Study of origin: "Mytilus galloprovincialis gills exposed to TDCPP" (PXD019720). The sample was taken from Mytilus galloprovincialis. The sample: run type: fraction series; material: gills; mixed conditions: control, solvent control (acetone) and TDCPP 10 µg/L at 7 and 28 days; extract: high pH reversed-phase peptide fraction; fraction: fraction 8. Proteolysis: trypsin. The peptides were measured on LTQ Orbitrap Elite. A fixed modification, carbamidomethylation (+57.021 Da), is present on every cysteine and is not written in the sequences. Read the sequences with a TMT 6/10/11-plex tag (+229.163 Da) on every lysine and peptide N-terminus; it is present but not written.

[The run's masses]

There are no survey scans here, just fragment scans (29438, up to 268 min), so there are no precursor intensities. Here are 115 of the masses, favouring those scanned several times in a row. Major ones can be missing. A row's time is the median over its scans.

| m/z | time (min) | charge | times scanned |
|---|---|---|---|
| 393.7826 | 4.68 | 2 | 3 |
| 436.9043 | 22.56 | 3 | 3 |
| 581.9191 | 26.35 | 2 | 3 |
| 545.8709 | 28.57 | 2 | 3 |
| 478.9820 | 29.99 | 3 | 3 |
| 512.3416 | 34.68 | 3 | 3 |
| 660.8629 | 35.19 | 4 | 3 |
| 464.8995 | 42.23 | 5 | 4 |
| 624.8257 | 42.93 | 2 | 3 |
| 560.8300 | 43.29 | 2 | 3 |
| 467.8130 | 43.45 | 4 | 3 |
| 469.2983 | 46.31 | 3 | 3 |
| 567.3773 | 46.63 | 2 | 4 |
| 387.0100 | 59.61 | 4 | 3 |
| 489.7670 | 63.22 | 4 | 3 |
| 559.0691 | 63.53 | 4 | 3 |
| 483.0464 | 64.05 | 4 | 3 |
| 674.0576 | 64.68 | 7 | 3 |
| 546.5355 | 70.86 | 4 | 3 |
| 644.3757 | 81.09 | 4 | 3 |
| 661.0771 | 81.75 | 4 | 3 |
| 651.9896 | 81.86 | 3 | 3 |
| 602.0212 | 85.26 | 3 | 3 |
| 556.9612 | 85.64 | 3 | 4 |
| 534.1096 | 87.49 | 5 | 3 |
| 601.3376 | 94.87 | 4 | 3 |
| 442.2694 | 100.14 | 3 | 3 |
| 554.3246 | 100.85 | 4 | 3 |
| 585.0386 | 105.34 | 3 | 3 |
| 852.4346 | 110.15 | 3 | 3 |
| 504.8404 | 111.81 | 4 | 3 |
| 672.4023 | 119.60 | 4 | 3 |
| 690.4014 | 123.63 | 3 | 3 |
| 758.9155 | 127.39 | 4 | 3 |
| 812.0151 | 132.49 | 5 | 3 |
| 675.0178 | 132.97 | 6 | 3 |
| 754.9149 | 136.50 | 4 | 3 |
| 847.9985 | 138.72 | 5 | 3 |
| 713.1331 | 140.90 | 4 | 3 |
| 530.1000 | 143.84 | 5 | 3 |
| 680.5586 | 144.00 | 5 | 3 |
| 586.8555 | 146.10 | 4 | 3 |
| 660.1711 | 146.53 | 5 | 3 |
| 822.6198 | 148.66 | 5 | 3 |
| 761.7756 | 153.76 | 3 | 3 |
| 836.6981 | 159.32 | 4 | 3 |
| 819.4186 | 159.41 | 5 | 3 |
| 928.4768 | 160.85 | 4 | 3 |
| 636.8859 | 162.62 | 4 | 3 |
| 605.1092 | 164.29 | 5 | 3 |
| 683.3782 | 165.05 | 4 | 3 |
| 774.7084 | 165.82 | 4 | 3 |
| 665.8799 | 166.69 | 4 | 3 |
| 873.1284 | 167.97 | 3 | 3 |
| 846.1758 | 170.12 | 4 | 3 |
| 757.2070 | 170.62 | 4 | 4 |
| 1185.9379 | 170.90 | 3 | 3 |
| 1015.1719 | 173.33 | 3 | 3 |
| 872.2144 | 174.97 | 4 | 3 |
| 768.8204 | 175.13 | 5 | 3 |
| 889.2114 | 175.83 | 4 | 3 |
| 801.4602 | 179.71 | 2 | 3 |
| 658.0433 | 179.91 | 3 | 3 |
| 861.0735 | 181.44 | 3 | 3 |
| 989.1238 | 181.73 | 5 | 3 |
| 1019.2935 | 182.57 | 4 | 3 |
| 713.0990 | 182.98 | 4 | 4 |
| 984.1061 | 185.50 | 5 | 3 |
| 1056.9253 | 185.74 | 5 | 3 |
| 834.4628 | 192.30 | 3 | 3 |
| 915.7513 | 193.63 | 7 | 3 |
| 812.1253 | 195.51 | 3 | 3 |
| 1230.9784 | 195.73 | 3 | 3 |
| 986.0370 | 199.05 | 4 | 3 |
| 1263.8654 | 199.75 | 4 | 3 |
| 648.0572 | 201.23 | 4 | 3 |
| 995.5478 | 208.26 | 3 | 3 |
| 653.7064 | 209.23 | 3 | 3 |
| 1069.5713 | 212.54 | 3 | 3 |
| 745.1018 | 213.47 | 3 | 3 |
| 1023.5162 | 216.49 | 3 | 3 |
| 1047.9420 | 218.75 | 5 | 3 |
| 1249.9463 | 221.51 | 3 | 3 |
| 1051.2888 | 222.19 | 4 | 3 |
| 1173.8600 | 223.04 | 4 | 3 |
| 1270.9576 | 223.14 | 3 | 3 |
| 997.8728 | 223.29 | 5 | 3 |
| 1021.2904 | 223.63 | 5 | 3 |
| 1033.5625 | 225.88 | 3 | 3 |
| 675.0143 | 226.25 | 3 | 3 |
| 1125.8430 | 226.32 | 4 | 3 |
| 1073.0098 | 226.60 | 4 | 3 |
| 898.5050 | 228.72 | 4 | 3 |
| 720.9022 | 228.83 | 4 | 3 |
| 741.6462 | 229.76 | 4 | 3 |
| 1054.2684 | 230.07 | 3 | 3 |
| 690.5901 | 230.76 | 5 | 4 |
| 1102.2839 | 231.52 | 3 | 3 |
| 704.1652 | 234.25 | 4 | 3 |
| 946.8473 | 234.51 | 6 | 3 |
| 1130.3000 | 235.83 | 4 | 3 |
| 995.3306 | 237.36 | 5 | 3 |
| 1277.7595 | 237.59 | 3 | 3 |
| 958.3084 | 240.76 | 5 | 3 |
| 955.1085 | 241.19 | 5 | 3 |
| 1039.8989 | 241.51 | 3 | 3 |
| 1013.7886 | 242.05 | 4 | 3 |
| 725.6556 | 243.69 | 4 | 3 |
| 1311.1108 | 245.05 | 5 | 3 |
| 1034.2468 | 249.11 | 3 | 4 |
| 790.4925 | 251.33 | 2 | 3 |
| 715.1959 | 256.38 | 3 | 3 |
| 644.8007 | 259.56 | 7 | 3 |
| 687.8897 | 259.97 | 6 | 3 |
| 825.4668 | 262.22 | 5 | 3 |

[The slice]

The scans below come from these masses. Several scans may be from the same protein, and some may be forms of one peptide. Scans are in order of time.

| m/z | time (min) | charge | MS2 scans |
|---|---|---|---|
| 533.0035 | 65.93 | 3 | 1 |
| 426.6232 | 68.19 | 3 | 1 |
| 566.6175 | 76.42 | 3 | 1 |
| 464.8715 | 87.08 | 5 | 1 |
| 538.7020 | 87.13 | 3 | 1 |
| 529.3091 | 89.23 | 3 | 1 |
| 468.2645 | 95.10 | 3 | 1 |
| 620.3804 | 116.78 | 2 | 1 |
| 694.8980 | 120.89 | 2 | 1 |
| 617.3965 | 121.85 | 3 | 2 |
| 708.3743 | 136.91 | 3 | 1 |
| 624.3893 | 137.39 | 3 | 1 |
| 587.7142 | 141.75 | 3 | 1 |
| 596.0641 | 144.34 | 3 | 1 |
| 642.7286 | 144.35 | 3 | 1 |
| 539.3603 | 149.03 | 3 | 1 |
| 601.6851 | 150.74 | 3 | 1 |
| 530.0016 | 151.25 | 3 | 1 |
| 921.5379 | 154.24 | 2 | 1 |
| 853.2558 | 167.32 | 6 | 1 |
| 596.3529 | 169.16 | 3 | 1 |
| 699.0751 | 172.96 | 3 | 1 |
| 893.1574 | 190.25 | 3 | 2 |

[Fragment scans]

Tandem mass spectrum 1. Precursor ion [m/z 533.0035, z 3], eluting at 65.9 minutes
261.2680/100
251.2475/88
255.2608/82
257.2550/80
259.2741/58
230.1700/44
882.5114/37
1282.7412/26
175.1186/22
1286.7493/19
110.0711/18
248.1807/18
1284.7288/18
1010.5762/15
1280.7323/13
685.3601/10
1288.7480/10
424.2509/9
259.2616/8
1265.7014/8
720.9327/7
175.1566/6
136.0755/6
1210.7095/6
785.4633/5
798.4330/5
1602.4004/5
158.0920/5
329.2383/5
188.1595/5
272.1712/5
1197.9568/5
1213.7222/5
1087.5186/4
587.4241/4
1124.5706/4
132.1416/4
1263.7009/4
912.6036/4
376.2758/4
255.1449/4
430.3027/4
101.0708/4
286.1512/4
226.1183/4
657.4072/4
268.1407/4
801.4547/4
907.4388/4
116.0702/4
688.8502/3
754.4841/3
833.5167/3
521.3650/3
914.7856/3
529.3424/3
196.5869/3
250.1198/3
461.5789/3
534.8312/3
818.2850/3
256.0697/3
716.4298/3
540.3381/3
Hits:
#1 KQPQQLIQR (prob. 0.90)
Source protein: Uncharacterized protein (MGAL_10B019303, A0A8B6C9C6)
Assignments: 101.07: immonium Q, 158.09: y1-NH3, 175.12: y1, 230.17: whole tag, 286.15: y2-NH3, 529.34: y4, 534.83: b5 2+, 587.42: b1, 657.41: y5, 785.46: y6, 882.51: y7, 1010.58: y8

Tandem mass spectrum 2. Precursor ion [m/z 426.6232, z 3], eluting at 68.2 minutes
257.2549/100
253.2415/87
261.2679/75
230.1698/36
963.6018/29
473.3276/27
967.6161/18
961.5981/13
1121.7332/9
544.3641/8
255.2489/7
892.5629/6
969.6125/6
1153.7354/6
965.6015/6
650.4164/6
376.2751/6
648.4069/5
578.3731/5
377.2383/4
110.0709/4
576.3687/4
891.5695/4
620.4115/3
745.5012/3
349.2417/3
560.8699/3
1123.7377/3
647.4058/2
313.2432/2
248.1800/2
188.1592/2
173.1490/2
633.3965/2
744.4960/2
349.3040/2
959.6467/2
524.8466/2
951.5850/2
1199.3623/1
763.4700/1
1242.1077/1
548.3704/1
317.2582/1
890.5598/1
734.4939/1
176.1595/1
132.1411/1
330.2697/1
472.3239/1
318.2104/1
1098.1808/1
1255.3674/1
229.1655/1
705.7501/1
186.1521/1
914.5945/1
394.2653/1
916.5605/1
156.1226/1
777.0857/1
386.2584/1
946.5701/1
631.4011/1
Hits: no confident match

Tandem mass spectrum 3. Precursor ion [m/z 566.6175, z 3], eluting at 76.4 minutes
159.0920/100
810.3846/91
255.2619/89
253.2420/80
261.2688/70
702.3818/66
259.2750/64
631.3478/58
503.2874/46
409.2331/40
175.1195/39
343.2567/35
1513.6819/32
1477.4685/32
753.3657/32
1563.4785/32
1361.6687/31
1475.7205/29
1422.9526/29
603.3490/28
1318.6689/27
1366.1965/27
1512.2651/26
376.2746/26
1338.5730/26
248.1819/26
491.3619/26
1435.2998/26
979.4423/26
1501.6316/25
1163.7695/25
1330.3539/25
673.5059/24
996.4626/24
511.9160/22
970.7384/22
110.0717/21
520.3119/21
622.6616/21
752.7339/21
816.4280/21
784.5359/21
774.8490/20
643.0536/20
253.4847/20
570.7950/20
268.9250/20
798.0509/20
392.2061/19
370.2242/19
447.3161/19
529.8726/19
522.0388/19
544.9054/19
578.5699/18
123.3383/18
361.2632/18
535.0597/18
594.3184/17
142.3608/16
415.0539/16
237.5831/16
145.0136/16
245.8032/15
Hits:
#1 ICQAWGSQEPHR (prob. 0.99)
Source protein: Plasminogen (MGAL_10B026320, A0A8B6E894)
Assignments: 110.07: immonium H, 159.09: immonium W, 175.12: y1, 343.26: b1, 392.21: y3-NH3, 409.23: y3, 503.29: b2, 603.35: a3, 631.35: b3, 702.38: b4, 753.37: y6, 810.38: y7, 979.44: y8-NH3, 996.46: y8, 1338.57: y11-NH3

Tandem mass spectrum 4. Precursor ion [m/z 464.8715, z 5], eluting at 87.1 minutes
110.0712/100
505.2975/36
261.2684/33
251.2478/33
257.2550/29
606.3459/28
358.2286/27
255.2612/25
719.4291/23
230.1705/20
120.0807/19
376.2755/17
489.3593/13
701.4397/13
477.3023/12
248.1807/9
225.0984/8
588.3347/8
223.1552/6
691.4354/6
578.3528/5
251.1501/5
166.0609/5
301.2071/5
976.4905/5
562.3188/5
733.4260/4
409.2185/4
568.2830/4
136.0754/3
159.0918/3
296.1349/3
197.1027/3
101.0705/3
Hits:
#1 AGFTLHSAIHQARPDIK (prob. 0.99)
Source protein: Adducin (MGAL_10B092214, A0A8B6HF54)
Assignments: 101.07: immonium Q, 110.07: immonium H, 120.08: immonium F, 197.10: int(HS-CO), 223.16: int(LH-CO), 225.10: int(HS), 230.17: whole tag, 251.15: int(LH), 296.13: int(HSA), 301.21: b1, 358.23: b2, 376.28: y1, 409.22: int(LHSA), 477.30: a3, 489.36: y2, 505.30: b3, 578.35: a4, 588.33: b4-H2O, 606.35: b4, 691.44: a5, 701.44: y4, 719.43: b5

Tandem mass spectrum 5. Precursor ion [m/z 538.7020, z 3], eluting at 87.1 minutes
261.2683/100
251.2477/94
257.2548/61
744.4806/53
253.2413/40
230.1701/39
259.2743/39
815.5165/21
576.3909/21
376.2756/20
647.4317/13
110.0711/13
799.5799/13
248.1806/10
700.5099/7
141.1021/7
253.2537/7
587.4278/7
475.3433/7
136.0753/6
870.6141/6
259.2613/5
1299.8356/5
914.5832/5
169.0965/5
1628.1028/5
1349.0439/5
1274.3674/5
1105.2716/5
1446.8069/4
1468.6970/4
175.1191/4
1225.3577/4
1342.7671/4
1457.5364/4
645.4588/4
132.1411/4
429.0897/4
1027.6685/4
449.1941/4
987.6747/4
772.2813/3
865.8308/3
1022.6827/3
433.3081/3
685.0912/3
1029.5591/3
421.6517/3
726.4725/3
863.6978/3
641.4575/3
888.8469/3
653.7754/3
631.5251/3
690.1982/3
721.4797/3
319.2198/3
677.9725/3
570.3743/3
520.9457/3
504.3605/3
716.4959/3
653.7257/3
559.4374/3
Hits:
#1 KLVAPATVK (prob. 0.99)
Source protein: Mitochondria-eating protein C-terminal domain-containing protein (MGAL_10B076470, A0A8B6D420)
Assignments: 230.17: whole tag, 376.28: y1, 475.34: y2, 559.44: a1, 570.37: b7 2+, 576.39: y3, 587.43: b1, 647.43: y4, 700.51: b2, 726.47: y5-H2O, 744.48: y5, 799.58: b3, 815.52: y6, 870.61: b4, 914.58: y7, 1027.67: y8

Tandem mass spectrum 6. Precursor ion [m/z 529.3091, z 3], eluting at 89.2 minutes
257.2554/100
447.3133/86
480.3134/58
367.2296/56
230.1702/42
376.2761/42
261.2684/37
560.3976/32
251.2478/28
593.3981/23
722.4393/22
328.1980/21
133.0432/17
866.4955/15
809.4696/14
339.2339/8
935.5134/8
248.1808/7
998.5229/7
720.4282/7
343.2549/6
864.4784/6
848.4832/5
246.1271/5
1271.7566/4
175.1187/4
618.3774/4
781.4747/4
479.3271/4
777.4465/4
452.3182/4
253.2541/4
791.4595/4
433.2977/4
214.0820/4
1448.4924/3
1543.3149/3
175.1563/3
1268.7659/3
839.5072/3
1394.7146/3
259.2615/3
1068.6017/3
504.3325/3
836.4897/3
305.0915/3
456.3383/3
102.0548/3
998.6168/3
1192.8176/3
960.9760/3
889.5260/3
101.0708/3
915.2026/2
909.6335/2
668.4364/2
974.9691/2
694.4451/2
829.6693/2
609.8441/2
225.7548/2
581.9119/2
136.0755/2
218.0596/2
Hits:
#1 HLLESGCLAK (prob. 0.99)
Source protein: Uncharacterized protein (MGAL_10B037996, A0A8B6BYY3)
Assignments: 102.05: immonium E, 133.04: immonium C(cam), 218.06: int(GC), 230.17: whole tag, 305.09: int(SGC), 339.23: a1, 367.23: b1, 376.28: y1, 447.31: y2, 452.32: a2, 480.31: b2, 560.40: y3, 593.40: b3, 694.45: a4, 720.43: y4, 722.44: b4, 777.45: y5, 781.47: a5, 791.46: b5-H2O, 809.47: b5, 848.48: b6-H2O, 864.48: y6, 866.50: b6

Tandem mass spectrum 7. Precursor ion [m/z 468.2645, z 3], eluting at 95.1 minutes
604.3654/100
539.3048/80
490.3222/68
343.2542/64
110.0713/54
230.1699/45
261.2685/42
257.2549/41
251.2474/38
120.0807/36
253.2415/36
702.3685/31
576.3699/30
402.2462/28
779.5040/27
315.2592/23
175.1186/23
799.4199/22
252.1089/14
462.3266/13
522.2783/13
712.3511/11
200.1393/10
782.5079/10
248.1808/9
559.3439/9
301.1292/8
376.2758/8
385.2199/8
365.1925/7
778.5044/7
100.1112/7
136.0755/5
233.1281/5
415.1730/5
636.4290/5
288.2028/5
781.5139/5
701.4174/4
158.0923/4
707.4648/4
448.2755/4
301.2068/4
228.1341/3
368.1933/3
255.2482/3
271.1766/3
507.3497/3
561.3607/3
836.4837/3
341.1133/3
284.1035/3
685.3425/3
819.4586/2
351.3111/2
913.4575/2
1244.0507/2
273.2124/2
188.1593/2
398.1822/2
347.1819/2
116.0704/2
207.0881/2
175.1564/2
Hits:
#1 LFNPYHNIR (prob. 0.99)
Source protein: MIR domain-containing protein (MGAL_10B055906, A0A8B6BQR5)
Assignments: 110.07: immonium H, 120.08: immonium F, 136.08: immonium Y, 158.09: y1-NH3, 175.12: y1, 200.14: int(NI-CO), 228.13: int(NI), 230.17: whole tag, 252.11: int(HN), 271.18: y2-NH3, 288.20: y2, 301.13: int(YH), 315.26: a1, 343.25: b1, 365.19: int(HNI), 385.22: y3-NH3, 398.18: int(PYH), 402.25: y3, 415.17: int(YHN), 462.33: a2, 490.32: b2, 522.28: y4-NH3, 539.30: y4, 576.37: a3, 604.37: b3, 685.34: y5-NH3, 701.42: b4, 702.37: y5, 799.42: y6, 913.46: y7

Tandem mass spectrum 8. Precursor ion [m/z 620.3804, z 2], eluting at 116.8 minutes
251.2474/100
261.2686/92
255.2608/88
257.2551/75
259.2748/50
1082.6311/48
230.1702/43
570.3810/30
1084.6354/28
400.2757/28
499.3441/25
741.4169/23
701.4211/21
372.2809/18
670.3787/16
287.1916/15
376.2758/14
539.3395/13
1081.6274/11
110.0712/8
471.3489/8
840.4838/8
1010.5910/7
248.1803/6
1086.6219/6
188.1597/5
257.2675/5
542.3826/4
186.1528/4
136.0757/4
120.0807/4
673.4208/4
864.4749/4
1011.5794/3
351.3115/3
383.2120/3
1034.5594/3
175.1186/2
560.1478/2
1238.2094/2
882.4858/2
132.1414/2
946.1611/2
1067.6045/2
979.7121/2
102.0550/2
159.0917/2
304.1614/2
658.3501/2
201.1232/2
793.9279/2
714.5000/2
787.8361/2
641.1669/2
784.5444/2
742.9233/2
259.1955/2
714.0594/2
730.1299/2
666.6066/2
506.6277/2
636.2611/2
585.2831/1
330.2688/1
Hits:
#1 GLVAMYK (prob. 0.99)
Source protein: NADH dehydrogenase [ubiquinone] 1 beta subcomplex subunit 10 (MGAL_10B075031, A0A8B6D4L4)
Assignments: 136.08: immonium Y, 230.17: whole tag, 259.20: a1, 287.19: b1, 372.28: a2, 376.28: y1, 400.28: b2, 471.35: a3, 499.34: b3, 539.34: y2, 542.38: a4, 570.38: b4, 670.38: y3, 701.42: b5, 741.42: y4, 840.48: y5

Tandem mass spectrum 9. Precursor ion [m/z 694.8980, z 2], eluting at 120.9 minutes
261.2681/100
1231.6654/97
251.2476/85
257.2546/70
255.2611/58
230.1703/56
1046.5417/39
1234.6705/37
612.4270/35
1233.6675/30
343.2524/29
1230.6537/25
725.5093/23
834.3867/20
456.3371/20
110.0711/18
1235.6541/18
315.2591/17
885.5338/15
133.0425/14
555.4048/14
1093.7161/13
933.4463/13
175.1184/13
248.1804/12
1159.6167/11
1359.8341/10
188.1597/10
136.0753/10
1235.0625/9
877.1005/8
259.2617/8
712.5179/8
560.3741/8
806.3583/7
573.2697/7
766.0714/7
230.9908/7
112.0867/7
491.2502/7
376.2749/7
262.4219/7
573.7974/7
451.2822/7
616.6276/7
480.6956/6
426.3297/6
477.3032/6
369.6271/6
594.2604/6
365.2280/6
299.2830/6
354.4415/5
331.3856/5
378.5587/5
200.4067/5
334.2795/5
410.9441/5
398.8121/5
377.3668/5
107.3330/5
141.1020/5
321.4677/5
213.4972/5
Hits:
#1 LLVGLCQSNR (prob. 0.95)
Source protein: Annexin (MGAL_10B048093, A0A8B6F861)
Assignments: 112.09: immonium R-NH3, 133.04: immonium C(cam), 175.12: y1, 230.17: whole tag, 315.26: a1, 343.25: b1, 456.34: b2, 555.40: b3, 612.43: b4, 725.51: b5, 834.39: y7, 885.53: b6, 933.45: y8, 1046.54: y9

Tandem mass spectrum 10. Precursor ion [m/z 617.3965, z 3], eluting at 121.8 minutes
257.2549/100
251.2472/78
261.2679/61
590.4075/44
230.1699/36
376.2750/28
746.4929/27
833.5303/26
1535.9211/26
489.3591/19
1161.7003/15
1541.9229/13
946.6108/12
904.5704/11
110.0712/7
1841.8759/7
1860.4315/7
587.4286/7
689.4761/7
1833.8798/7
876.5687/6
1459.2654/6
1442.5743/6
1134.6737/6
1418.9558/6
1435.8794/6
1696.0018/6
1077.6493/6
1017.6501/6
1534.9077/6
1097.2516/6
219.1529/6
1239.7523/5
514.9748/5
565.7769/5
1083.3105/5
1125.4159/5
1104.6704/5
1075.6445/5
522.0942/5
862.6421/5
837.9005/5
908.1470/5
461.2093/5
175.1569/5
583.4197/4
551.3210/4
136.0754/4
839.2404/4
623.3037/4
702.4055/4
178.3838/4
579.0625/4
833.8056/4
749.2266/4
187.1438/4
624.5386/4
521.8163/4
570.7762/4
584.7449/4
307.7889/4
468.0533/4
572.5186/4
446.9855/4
Hits:
#1 KVSMLSGVTIK (prob. 0.99)
Source protein: Large ribosomal subunit protein uL6 (MGAL_10B005528, A0A8B6D5A0)
Assignments: 230.17: whole tag, 376.28: y1, 489.36: y2, 587.43: b1, 590.41: y3, 689.48: y4, 746.49: y5, 833.53: y6, 876.57: a4, 904.57: b4, 946.61: y7, 1017.65: b5, 1077.65: y8, 1104.67: b6, 1161.70: b7

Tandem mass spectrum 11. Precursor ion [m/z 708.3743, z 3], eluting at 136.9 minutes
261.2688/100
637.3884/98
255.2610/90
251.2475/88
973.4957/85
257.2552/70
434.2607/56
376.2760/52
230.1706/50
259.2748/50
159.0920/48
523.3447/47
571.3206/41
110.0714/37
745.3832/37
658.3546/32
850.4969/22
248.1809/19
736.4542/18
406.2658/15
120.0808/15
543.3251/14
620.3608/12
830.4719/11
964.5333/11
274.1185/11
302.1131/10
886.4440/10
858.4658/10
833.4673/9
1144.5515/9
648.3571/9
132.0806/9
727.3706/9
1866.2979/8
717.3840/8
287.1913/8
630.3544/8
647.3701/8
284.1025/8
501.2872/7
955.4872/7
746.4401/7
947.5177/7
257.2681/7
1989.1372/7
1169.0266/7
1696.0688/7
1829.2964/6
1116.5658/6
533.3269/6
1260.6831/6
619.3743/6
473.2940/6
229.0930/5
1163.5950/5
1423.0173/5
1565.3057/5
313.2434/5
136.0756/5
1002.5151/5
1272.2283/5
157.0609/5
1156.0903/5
Hits:
#1 GFHSSIDWNNVNFK (prob. 0.99)
Source protein: Sulfite oxidase (MGAL_10B073929, A0A8B6CNQ4)
Assignments: 110.07: immonium H, 120.08: immonium F, 159.09: immonium W, 229.09: int(NN), 230.17: whole tag, 274.12: int(DW-CO), 287.19: b1, 302.11: int(DW), 376.28: y1, 406.27: a2, 434.26: b2, 523.34: y2, 543.33: a3, 571.32: b3, 619.37: y3-H2O, 620.36: y3-NH3, 630.35: a4, 637.39: y3, 658.35: b4, 717.38: a5, 727.37: b5-H2O, 736.45: y4, 745.38: b5, 830.47: a6, 833.47: y5-NH3, 850.50: y5, 858.47: b6, 947.52: y6-NH3, 955.49: b7-H2O, 964.53: y6, 973.50: b7

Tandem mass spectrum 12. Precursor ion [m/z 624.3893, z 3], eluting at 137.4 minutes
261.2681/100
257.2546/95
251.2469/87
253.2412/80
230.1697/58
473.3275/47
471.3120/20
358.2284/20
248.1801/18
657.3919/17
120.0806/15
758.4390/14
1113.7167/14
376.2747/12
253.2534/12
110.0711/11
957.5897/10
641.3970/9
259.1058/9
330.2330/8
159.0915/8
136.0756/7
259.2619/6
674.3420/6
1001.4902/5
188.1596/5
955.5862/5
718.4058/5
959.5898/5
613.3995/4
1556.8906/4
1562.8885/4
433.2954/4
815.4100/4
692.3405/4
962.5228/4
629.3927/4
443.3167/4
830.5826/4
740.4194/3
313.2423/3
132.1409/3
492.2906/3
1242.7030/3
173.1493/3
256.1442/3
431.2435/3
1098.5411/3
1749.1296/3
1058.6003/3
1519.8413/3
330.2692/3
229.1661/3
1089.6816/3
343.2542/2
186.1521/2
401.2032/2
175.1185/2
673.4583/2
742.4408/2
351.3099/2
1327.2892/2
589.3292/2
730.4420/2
Hits:
#1 QLWTPWKPK (prob. 0.99)
Source protein: Phospholipid scramblase (MGAL_10B053115, A0A8B6BU30)
Assignments: 159.09: immonium W, 230.17: whole tag, 330.23: a1, 358.23: b1, 376.27: y1, 443.32: a2, 471.31: b2, 473.33: y2, 629.39: a3, 641.40: int(PWK), 657.39: b3, 730.44: a4, 742.44: int(TPWK), 758.44: b4, 830.58: y3, 1113.72: y5

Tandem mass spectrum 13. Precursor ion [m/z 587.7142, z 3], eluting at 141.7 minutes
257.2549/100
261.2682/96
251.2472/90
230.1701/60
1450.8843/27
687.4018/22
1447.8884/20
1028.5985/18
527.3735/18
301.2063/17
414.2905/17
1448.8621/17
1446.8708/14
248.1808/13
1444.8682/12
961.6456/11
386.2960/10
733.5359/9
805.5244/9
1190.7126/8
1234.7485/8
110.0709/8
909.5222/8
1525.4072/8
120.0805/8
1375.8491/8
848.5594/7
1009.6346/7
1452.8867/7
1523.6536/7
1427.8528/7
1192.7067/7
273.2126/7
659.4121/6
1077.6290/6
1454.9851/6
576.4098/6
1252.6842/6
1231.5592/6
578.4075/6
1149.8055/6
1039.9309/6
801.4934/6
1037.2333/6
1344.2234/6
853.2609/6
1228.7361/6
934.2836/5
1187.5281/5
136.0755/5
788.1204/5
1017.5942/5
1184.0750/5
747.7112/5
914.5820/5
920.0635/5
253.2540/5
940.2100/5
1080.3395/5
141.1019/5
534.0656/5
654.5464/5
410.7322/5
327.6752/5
Hits:
#1 ALLCIIDKK (prob. 0.99)
Source protein: Peptide chain release factor subunit 3 (MGAL_10B041254, A0A8B6GPZ6)
Assignments: 230.17: whole tag, 273.21: a1, 301.21: b1, 386.30: a2, 414.29: b2, 527.37: b3, 659.41: a4, 687.40: b4, 733.54: y2, 848.56: y3, 961.65: y4, 1028.60: b7, 1234.75: y6

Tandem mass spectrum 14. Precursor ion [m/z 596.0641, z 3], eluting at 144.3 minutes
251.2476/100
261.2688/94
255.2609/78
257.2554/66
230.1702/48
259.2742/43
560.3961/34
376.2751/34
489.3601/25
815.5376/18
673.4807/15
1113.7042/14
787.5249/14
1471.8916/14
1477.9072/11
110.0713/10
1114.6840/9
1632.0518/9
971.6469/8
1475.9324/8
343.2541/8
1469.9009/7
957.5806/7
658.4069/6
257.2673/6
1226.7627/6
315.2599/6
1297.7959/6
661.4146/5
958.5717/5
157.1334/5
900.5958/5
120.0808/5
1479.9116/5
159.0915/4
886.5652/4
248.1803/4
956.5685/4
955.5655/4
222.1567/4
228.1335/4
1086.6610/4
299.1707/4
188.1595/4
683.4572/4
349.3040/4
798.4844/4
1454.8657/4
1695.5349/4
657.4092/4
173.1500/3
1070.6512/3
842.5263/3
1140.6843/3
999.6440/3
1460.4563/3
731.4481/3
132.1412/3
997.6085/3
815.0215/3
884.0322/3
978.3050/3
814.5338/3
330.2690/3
Hits:
#1 LKDALNLAIK (prob. 0.99)
Source protein: Poly [ADP-ribose] polymerase (MGAL_10B060270, A0A8B6H7E1)
Assignments: 230.17: whole tag, 299.17: int(ALN), 315.26: a1, 343.25: b1, 376.28: y1, 489.36: y2, 560.40: y3, 657.41: int(KDAL), 673.48: y4, 787.52: y5, 815.54: b3, 886.57: b4, 900.60: y6, 971.65: y7, 999.64: b5, 1086.66: y8, 1113.70: b6

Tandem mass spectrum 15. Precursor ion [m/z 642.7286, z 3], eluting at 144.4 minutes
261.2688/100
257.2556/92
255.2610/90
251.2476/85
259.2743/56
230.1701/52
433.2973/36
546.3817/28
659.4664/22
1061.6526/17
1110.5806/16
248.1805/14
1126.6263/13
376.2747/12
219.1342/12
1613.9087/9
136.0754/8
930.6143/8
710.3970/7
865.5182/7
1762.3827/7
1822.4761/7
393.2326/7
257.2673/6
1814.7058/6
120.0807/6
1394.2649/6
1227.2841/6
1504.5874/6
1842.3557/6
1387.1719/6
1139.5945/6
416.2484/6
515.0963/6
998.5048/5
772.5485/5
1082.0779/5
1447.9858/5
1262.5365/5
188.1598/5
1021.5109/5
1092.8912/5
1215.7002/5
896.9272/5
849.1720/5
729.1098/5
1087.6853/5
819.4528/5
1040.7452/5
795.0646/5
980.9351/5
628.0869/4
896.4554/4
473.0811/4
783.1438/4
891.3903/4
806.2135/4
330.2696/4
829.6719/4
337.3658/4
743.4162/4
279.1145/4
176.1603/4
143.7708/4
Hits:
#1 YKDMGTILLGK (prob. 0.99)
Source protein: Peptide chain release factor subunit 3 (MGAL_10B041254, A0A8B6GPZ6)
Assignments: 136.08: immonium Y, 230.17: whole tag, 376.27: y1, 393.23: b1, 433.30: y2, 546.38: y3, 659.47: y4, 772.55: y5, 865.52: b3, 930.61: y7, 1061.65: y8

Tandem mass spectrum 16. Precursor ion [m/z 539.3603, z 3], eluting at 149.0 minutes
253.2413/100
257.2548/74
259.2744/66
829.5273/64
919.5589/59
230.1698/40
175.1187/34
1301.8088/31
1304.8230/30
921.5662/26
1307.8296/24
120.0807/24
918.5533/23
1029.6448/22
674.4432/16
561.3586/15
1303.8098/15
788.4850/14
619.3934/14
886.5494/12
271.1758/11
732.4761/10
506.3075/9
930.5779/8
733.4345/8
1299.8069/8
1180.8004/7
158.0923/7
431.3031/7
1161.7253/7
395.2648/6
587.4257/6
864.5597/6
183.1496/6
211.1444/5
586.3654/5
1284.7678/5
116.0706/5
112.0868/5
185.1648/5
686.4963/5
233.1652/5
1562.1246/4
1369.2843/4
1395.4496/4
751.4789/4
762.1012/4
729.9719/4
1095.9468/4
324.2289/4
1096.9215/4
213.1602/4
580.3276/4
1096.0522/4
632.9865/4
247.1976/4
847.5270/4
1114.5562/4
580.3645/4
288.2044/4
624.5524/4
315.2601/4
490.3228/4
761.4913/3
Hits:
#1 KVTPLLAFIR (prob. 0.99)
Source protein: NADH dehydrogenase [ubiquinone] 1 alpha subcomplex subunit 7 (MGAL_10B058438, A0A8B6FLR3)
Assignments: 112.09: immonium R-NH3, 120.08: immonium F, 158.09: y1-NH3, 175.12: y1, 230.17: whole tag, 271.18: y2-NH3, 288.20: y2, 324.23: int(PLL), 395.26: int(PLLA), 506.31: y4, 587.43: b1, 619.39: y5, 686.50: b2, 732.48: y6, 829.53: y7, 930.58: y8, 1029.64: y9

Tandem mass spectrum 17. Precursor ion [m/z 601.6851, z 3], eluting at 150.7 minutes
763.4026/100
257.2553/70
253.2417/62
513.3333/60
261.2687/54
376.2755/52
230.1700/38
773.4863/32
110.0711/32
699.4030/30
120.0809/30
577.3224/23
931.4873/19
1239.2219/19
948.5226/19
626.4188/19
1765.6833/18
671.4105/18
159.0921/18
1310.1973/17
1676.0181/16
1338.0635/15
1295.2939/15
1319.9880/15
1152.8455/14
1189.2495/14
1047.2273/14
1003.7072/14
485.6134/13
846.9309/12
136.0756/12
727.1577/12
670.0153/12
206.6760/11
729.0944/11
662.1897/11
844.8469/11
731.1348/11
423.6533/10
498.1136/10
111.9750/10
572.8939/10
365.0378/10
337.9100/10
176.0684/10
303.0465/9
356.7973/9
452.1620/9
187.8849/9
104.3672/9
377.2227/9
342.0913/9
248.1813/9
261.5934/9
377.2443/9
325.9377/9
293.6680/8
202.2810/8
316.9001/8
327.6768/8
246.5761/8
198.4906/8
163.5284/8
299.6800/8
Hits:
#1 M(+15.99)TVWPAVFLHK (prob. 0.99)
Source protein: Mitochondria-eating protein C-terminal domain-containing protein (MGAL_10B076470, A0A8B6D420)
Assignments: 110.07: immonium H, 120.08: immonium F, 159.09: immonium W, 230.17: whole tag, 376.28: y1, 513.33: y2, 577.32: b3, 626.42: y3, 699.40: b4-CH4SO, 763.40: b4, 773.49: y4, 931.49: b6

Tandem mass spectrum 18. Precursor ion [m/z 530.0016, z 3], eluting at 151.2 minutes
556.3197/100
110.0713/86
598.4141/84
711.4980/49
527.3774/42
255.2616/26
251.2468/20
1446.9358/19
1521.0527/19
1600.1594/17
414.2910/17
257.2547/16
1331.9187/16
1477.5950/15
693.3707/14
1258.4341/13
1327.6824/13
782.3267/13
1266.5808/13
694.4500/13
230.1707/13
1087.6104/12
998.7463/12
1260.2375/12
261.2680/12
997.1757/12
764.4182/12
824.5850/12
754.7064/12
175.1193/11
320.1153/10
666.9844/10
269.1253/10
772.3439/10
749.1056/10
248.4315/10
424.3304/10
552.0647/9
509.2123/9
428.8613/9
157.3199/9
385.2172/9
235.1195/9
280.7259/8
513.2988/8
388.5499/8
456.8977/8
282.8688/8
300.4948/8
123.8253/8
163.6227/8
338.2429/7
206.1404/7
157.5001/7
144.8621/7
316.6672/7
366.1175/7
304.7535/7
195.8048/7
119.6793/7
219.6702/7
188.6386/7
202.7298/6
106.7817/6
Hits:
#1 ALLAILAHPGNIR (prob. 0.99)
Source protein: UBA domain-containing protein (MGAL_10B028690, A0A8B6HSW7)
Assignments: 110.07: immonium H, 175.12: y1, 230.17: whole tag, 235.12: int(HP), 269.13: int(PGN), 385.22: y3-NH3, 414.29: b2, 527.38: b3, 556.32: y5, 598.41: b4, 711.50: b5, 764.42: y7, 824.59: b6

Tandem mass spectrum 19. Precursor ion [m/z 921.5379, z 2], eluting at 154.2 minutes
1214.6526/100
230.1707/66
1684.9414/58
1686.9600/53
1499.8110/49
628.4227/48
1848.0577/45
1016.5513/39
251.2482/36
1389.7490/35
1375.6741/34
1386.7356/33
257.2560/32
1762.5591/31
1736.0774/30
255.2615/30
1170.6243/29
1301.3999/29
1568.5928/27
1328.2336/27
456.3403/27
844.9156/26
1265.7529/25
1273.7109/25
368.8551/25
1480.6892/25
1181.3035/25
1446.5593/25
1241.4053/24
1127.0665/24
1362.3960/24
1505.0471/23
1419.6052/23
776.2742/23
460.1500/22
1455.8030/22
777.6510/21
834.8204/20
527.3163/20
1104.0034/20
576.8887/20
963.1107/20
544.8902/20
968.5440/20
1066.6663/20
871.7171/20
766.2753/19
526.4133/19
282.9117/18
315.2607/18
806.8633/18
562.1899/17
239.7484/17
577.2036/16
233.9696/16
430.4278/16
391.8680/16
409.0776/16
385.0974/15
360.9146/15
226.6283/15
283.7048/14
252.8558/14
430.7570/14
Hits:
#1 LLATPTPIAGTPTGFR (prob. 0.90)
Source protein: Splicing factor 3B subunit 1 (MGAL_10B092349B, A0A8B6BL43)
Assignments: 230.17: whole tag, 315.26: a1, 456.34: b2, 628.42: b4, 1016.55: y10, 1214.65: y12, 1386.74: y14, 1499.81: y15

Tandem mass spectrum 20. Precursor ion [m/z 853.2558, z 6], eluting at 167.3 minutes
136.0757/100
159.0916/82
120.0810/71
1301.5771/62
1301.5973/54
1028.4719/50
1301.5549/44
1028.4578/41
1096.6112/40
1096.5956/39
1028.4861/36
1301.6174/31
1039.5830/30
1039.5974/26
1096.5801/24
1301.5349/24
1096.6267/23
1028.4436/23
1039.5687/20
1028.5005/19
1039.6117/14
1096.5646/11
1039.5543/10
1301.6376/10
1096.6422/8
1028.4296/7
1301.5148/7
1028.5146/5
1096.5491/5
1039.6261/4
Hits: unassigned

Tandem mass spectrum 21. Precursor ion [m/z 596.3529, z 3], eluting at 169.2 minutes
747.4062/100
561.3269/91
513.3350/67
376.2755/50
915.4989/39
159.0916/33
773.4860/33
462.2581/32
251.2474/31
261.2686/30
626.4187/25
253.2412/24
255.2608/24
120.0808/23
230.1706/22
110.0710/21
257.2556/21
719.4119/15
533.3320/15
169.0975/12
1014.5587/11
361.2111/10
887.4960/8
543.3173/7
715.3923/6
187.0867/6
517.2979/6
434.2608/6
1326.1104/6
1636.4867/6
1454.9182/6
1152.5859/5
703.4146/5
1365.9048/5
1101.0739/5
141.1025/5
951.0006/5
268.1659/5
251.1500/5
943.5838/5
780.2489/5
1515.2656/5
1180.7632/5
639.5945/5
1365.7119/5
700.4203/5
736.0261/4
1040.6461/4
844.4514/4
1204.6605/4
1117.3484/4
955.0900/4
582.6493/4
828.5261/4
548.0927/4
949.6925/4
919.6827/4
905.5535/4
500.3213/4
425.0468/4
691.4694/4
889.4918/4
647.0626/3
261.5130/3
Compared with scan 17, this peptide measures about 16.00 Da lighter. The peaks in common include that scan's y1, y2, y3 and y4. Moved by the same mass: that scan's b3 to 561.33, b4 to 747.41, b6 to 915.50.
Hits:
#1 MTVWPAVFLHK (prob. 0.99)
Source protein: Mitochondria-eating protein C-terminal domain-containing protein (MGAL_10B076470, A0A8B6D420)
Assignments: 110.07: immonium H, 120.08: immonium F, 141.10: int(PA-CO), 159.09: immonium W, 169.10: int(PA), 230.17: whole tag, 251.15: int(LH), 268.17: int(PAV), 361.21: b1, 376.28: y1, 434.26: a2, 462.26: b2, 513.34: y2, 533.33: a3, 543.32: b3-H2O, 561.33: b3, 626.42: y3, 719.41: a4, 747.41: b4, 773.49: y4, 844.45: b5, 887.50: a6, 915.50: b6, 943.58: y6, 1014.56: b7, 1040.65: y7

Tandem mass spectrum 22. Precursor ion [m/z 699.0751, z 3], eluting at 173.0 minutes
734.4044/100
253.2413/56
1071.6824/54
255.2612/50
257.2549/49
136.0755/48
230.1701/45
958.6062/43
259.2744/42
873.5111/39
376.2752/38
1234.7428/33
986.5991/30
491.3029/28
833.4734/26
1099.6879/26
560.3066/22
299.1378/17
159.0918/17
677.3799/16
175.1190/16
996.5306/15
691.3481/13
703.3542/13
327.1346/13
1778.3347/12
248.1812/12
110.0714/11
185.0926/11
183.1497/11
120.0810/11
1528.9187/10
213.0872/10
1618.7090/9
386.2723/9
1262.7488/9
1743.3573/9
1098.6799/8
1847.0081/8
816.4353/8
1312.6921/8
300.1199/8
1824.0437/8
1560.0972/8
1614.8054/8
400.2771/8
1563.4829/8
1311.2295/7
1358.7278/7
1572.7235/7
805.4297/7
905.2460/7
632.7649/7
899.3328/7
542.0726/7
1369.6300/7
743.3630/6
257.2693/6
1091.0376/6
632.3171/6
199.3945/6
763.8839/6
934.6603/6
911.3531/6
Hits:
#1 RPFGVSLLYVGWDK (prob. 0.99)
Source protein: Poly [ADP-ribose] polymerase (MGAL_10B060270, A0A8B6H7E1)
Assignments: 120.08: immonium F, 136.08: immonium Y, 159.09: immonium W, 230.17: whole tag, 376.28: y1, 386.27: b1, 491.30: y2, 677.38: y3, 734.40: y4, 816.44: y5-NH3, 833.47: y5, 873.51: b6, 958.61: a7, 986.60: b7, 996.53: y6, 1071.68: a8, 1099.69: b8, 1262.75: b9

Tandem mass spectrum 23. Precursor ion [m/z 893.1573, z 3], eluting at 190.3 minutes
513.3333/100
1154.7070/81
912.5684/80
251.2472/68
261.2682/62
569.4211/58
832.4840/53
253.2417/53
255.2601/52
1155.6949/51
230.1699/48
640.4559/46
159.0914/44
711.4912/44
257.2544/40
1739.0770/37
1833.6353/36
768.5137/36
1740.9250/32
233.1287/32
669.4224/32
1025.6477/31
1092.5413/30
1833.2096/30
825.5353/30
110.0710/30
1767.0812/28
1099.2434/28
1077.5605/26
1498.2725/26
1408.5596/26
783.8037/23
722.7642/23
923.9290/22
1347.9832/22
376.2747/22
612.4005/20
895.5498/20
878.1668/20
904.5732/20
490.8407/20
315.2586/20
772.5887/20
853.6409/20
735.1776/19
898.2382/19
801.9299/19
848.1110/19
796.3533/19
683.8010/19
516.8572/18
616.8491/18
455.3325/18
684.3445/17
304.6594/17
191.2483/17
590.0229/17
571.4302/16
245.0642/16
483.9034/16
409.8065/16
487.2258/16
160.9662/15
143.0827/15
Hits:
#1 ILLAAGGSIEPYWNMYGVHK (prob. 0.99)
Source protein: Sulfite oxidase (MGAL_10B073929, A0A8B6CNQ4)
Assignments: 110.07: immonium H, 159.09: immonium W, 230.17: whole tag, 315.26: a1, 376.27: y1, 513.33: y2, 569.42: b3, 612.40: y3, 640.46: b4, 669.42: y4, 711.49: b5, 768.51: b6, 825.54: b7, 832.48: y5, 912.57: b8, 1025.65: b9, 1077.56: y7

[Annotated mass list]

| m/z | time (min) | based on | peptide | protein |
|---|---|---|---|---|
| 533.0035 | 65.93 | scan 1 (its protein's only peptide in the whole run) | KQPQQLIQR | Uncharacterized protein (A0A8B6C9C6) (rests on one peptide) |
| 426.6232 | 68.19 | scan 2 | unlabelled | - |
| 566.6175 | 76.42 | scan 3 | ICQAWGSQEPHR | Plasminogen (A0A8B6E894) |
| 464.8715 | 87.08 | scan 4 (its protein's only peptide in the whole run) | AGFTLHSAIHQARPDIK | Adducin (A0A8B6HF54) (rests on one peptide) |
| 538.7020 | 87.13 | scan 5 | KLVAPATVK | Mitochondria-eating protein C-terminal domain-containing protein (A0A8B6D420) |
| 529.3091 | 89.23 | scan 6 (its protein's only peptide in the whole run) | HLLESGCLAK | Uncharacterized protein (A0A8B6BYY3) (rests on one peptide) |
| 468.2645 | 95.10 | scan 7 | LFNPYHNIR | MIR domain-containing protein (A0A8B6BQR5) |
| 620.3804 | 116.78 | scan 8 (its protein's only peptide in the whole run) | GLVAMYK | NADH dehydrogenase [ubiquinone] 1 beta subcomplex subunit 10 (A0A8B6D4L4) (rests on one peptide) |
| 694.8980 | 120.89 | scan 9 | LLVGLCQSNR | Annexin (A0A8B6F861) |
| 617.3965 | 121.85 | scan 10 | KVSMLSGVTIK | Large ribosomal subunit protein uL6 (A0A8B6D5A0) |
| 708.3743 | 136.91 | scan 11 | GFHSSIDWNNVNFK | Sulfite oxidase (A0A8B6CNQ4) |
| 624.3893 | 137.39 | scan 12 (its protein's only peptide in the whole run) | QLWTPWKPK | Phospholipid scramblase (A0A8B6BU30) (rests on one peptide) |
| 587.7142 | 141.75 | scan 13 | ALLCIIDKK | Peptide chain release factor subunit 3 (A0A8B6GPZ6) |
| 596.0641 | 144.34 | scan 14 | LKDALNLAIK | Poly [ADP-ribose] polymerase (A0A8B6H7E1) |
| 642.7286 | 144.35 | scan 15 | YKDMGTILLGK | Peptide chain release factor subunit 3 (A0A8B6GPZ6) |
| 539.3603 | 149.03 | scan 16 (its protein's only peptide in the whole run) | KVTPLLAFIR | NADH dehydrogenase [ubiquinone] 1 alpha subcomplex subunit 7 (A0A8B6FLR3) (rests on one peptide) |
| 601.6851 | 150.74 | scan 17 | M(+15.99)TVWPAVFLHK | Mitochondria-eating protein C-terminal domain-containing protein (A0A8B6D420) |
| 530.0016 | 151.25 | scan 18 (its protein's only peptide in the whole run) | ALLAILAHPGNIR | UBA domain-containing protein (A0A8B6HSW7) (rests on one peptide) |
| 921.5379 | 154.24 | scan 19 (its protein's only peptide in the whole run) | LLATPTPIAGTPTGFR | Splicing factor 3B subunit 1 (A0A8B6BL43) (rests on one peptide) |
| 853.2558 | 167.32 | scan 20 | unlabelled | - |
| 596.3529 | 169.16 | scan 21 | MTVWPAVFLHK | Mitochondria-eating protein C-terminal domain-containing protein (A0A8B6D420) |
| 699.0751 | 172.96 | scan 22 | RPFGVSLLYVGWDK | Poly [ADP-ribose] polymerase (A0A8B6H7E1) |
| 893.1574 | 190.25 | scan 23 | ILLAAGGSIEPYWNMYGVHK | Sulfite oxidase (A0A8B6CNQ4) |

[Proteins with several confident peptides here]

- Scans 5, 17 and 21: 2 peptides of Mitochondria-eating protein C-terminal domain-containing protein (MGAL_10B076470, A0A8B6D420). These scans cover residues 14-22 and 96-106 of its 120 residues.
- Scans 11 and 23: 2 peptides of Sulfite oxidase (MGAL_10B073929, A0A8B6CNQ4). These scans cover residues 163-182 and 441-454 of its 588 residues.
- Scans 13 and 15: 2 peptides of Peptide chain release factor subunit 3 (MGAL_10B041254, A0A8B6GPZ6). These scans cover residues 399-409 and 516-524 of its 586 residues.
- Scans 14 and 22: 2 peptides of Poly [ADP-ribose] polymerase (MGAL_10B060270, A0A8B6H7E1). These scans cover residues 450-463 and 508-517 of its 578 residues.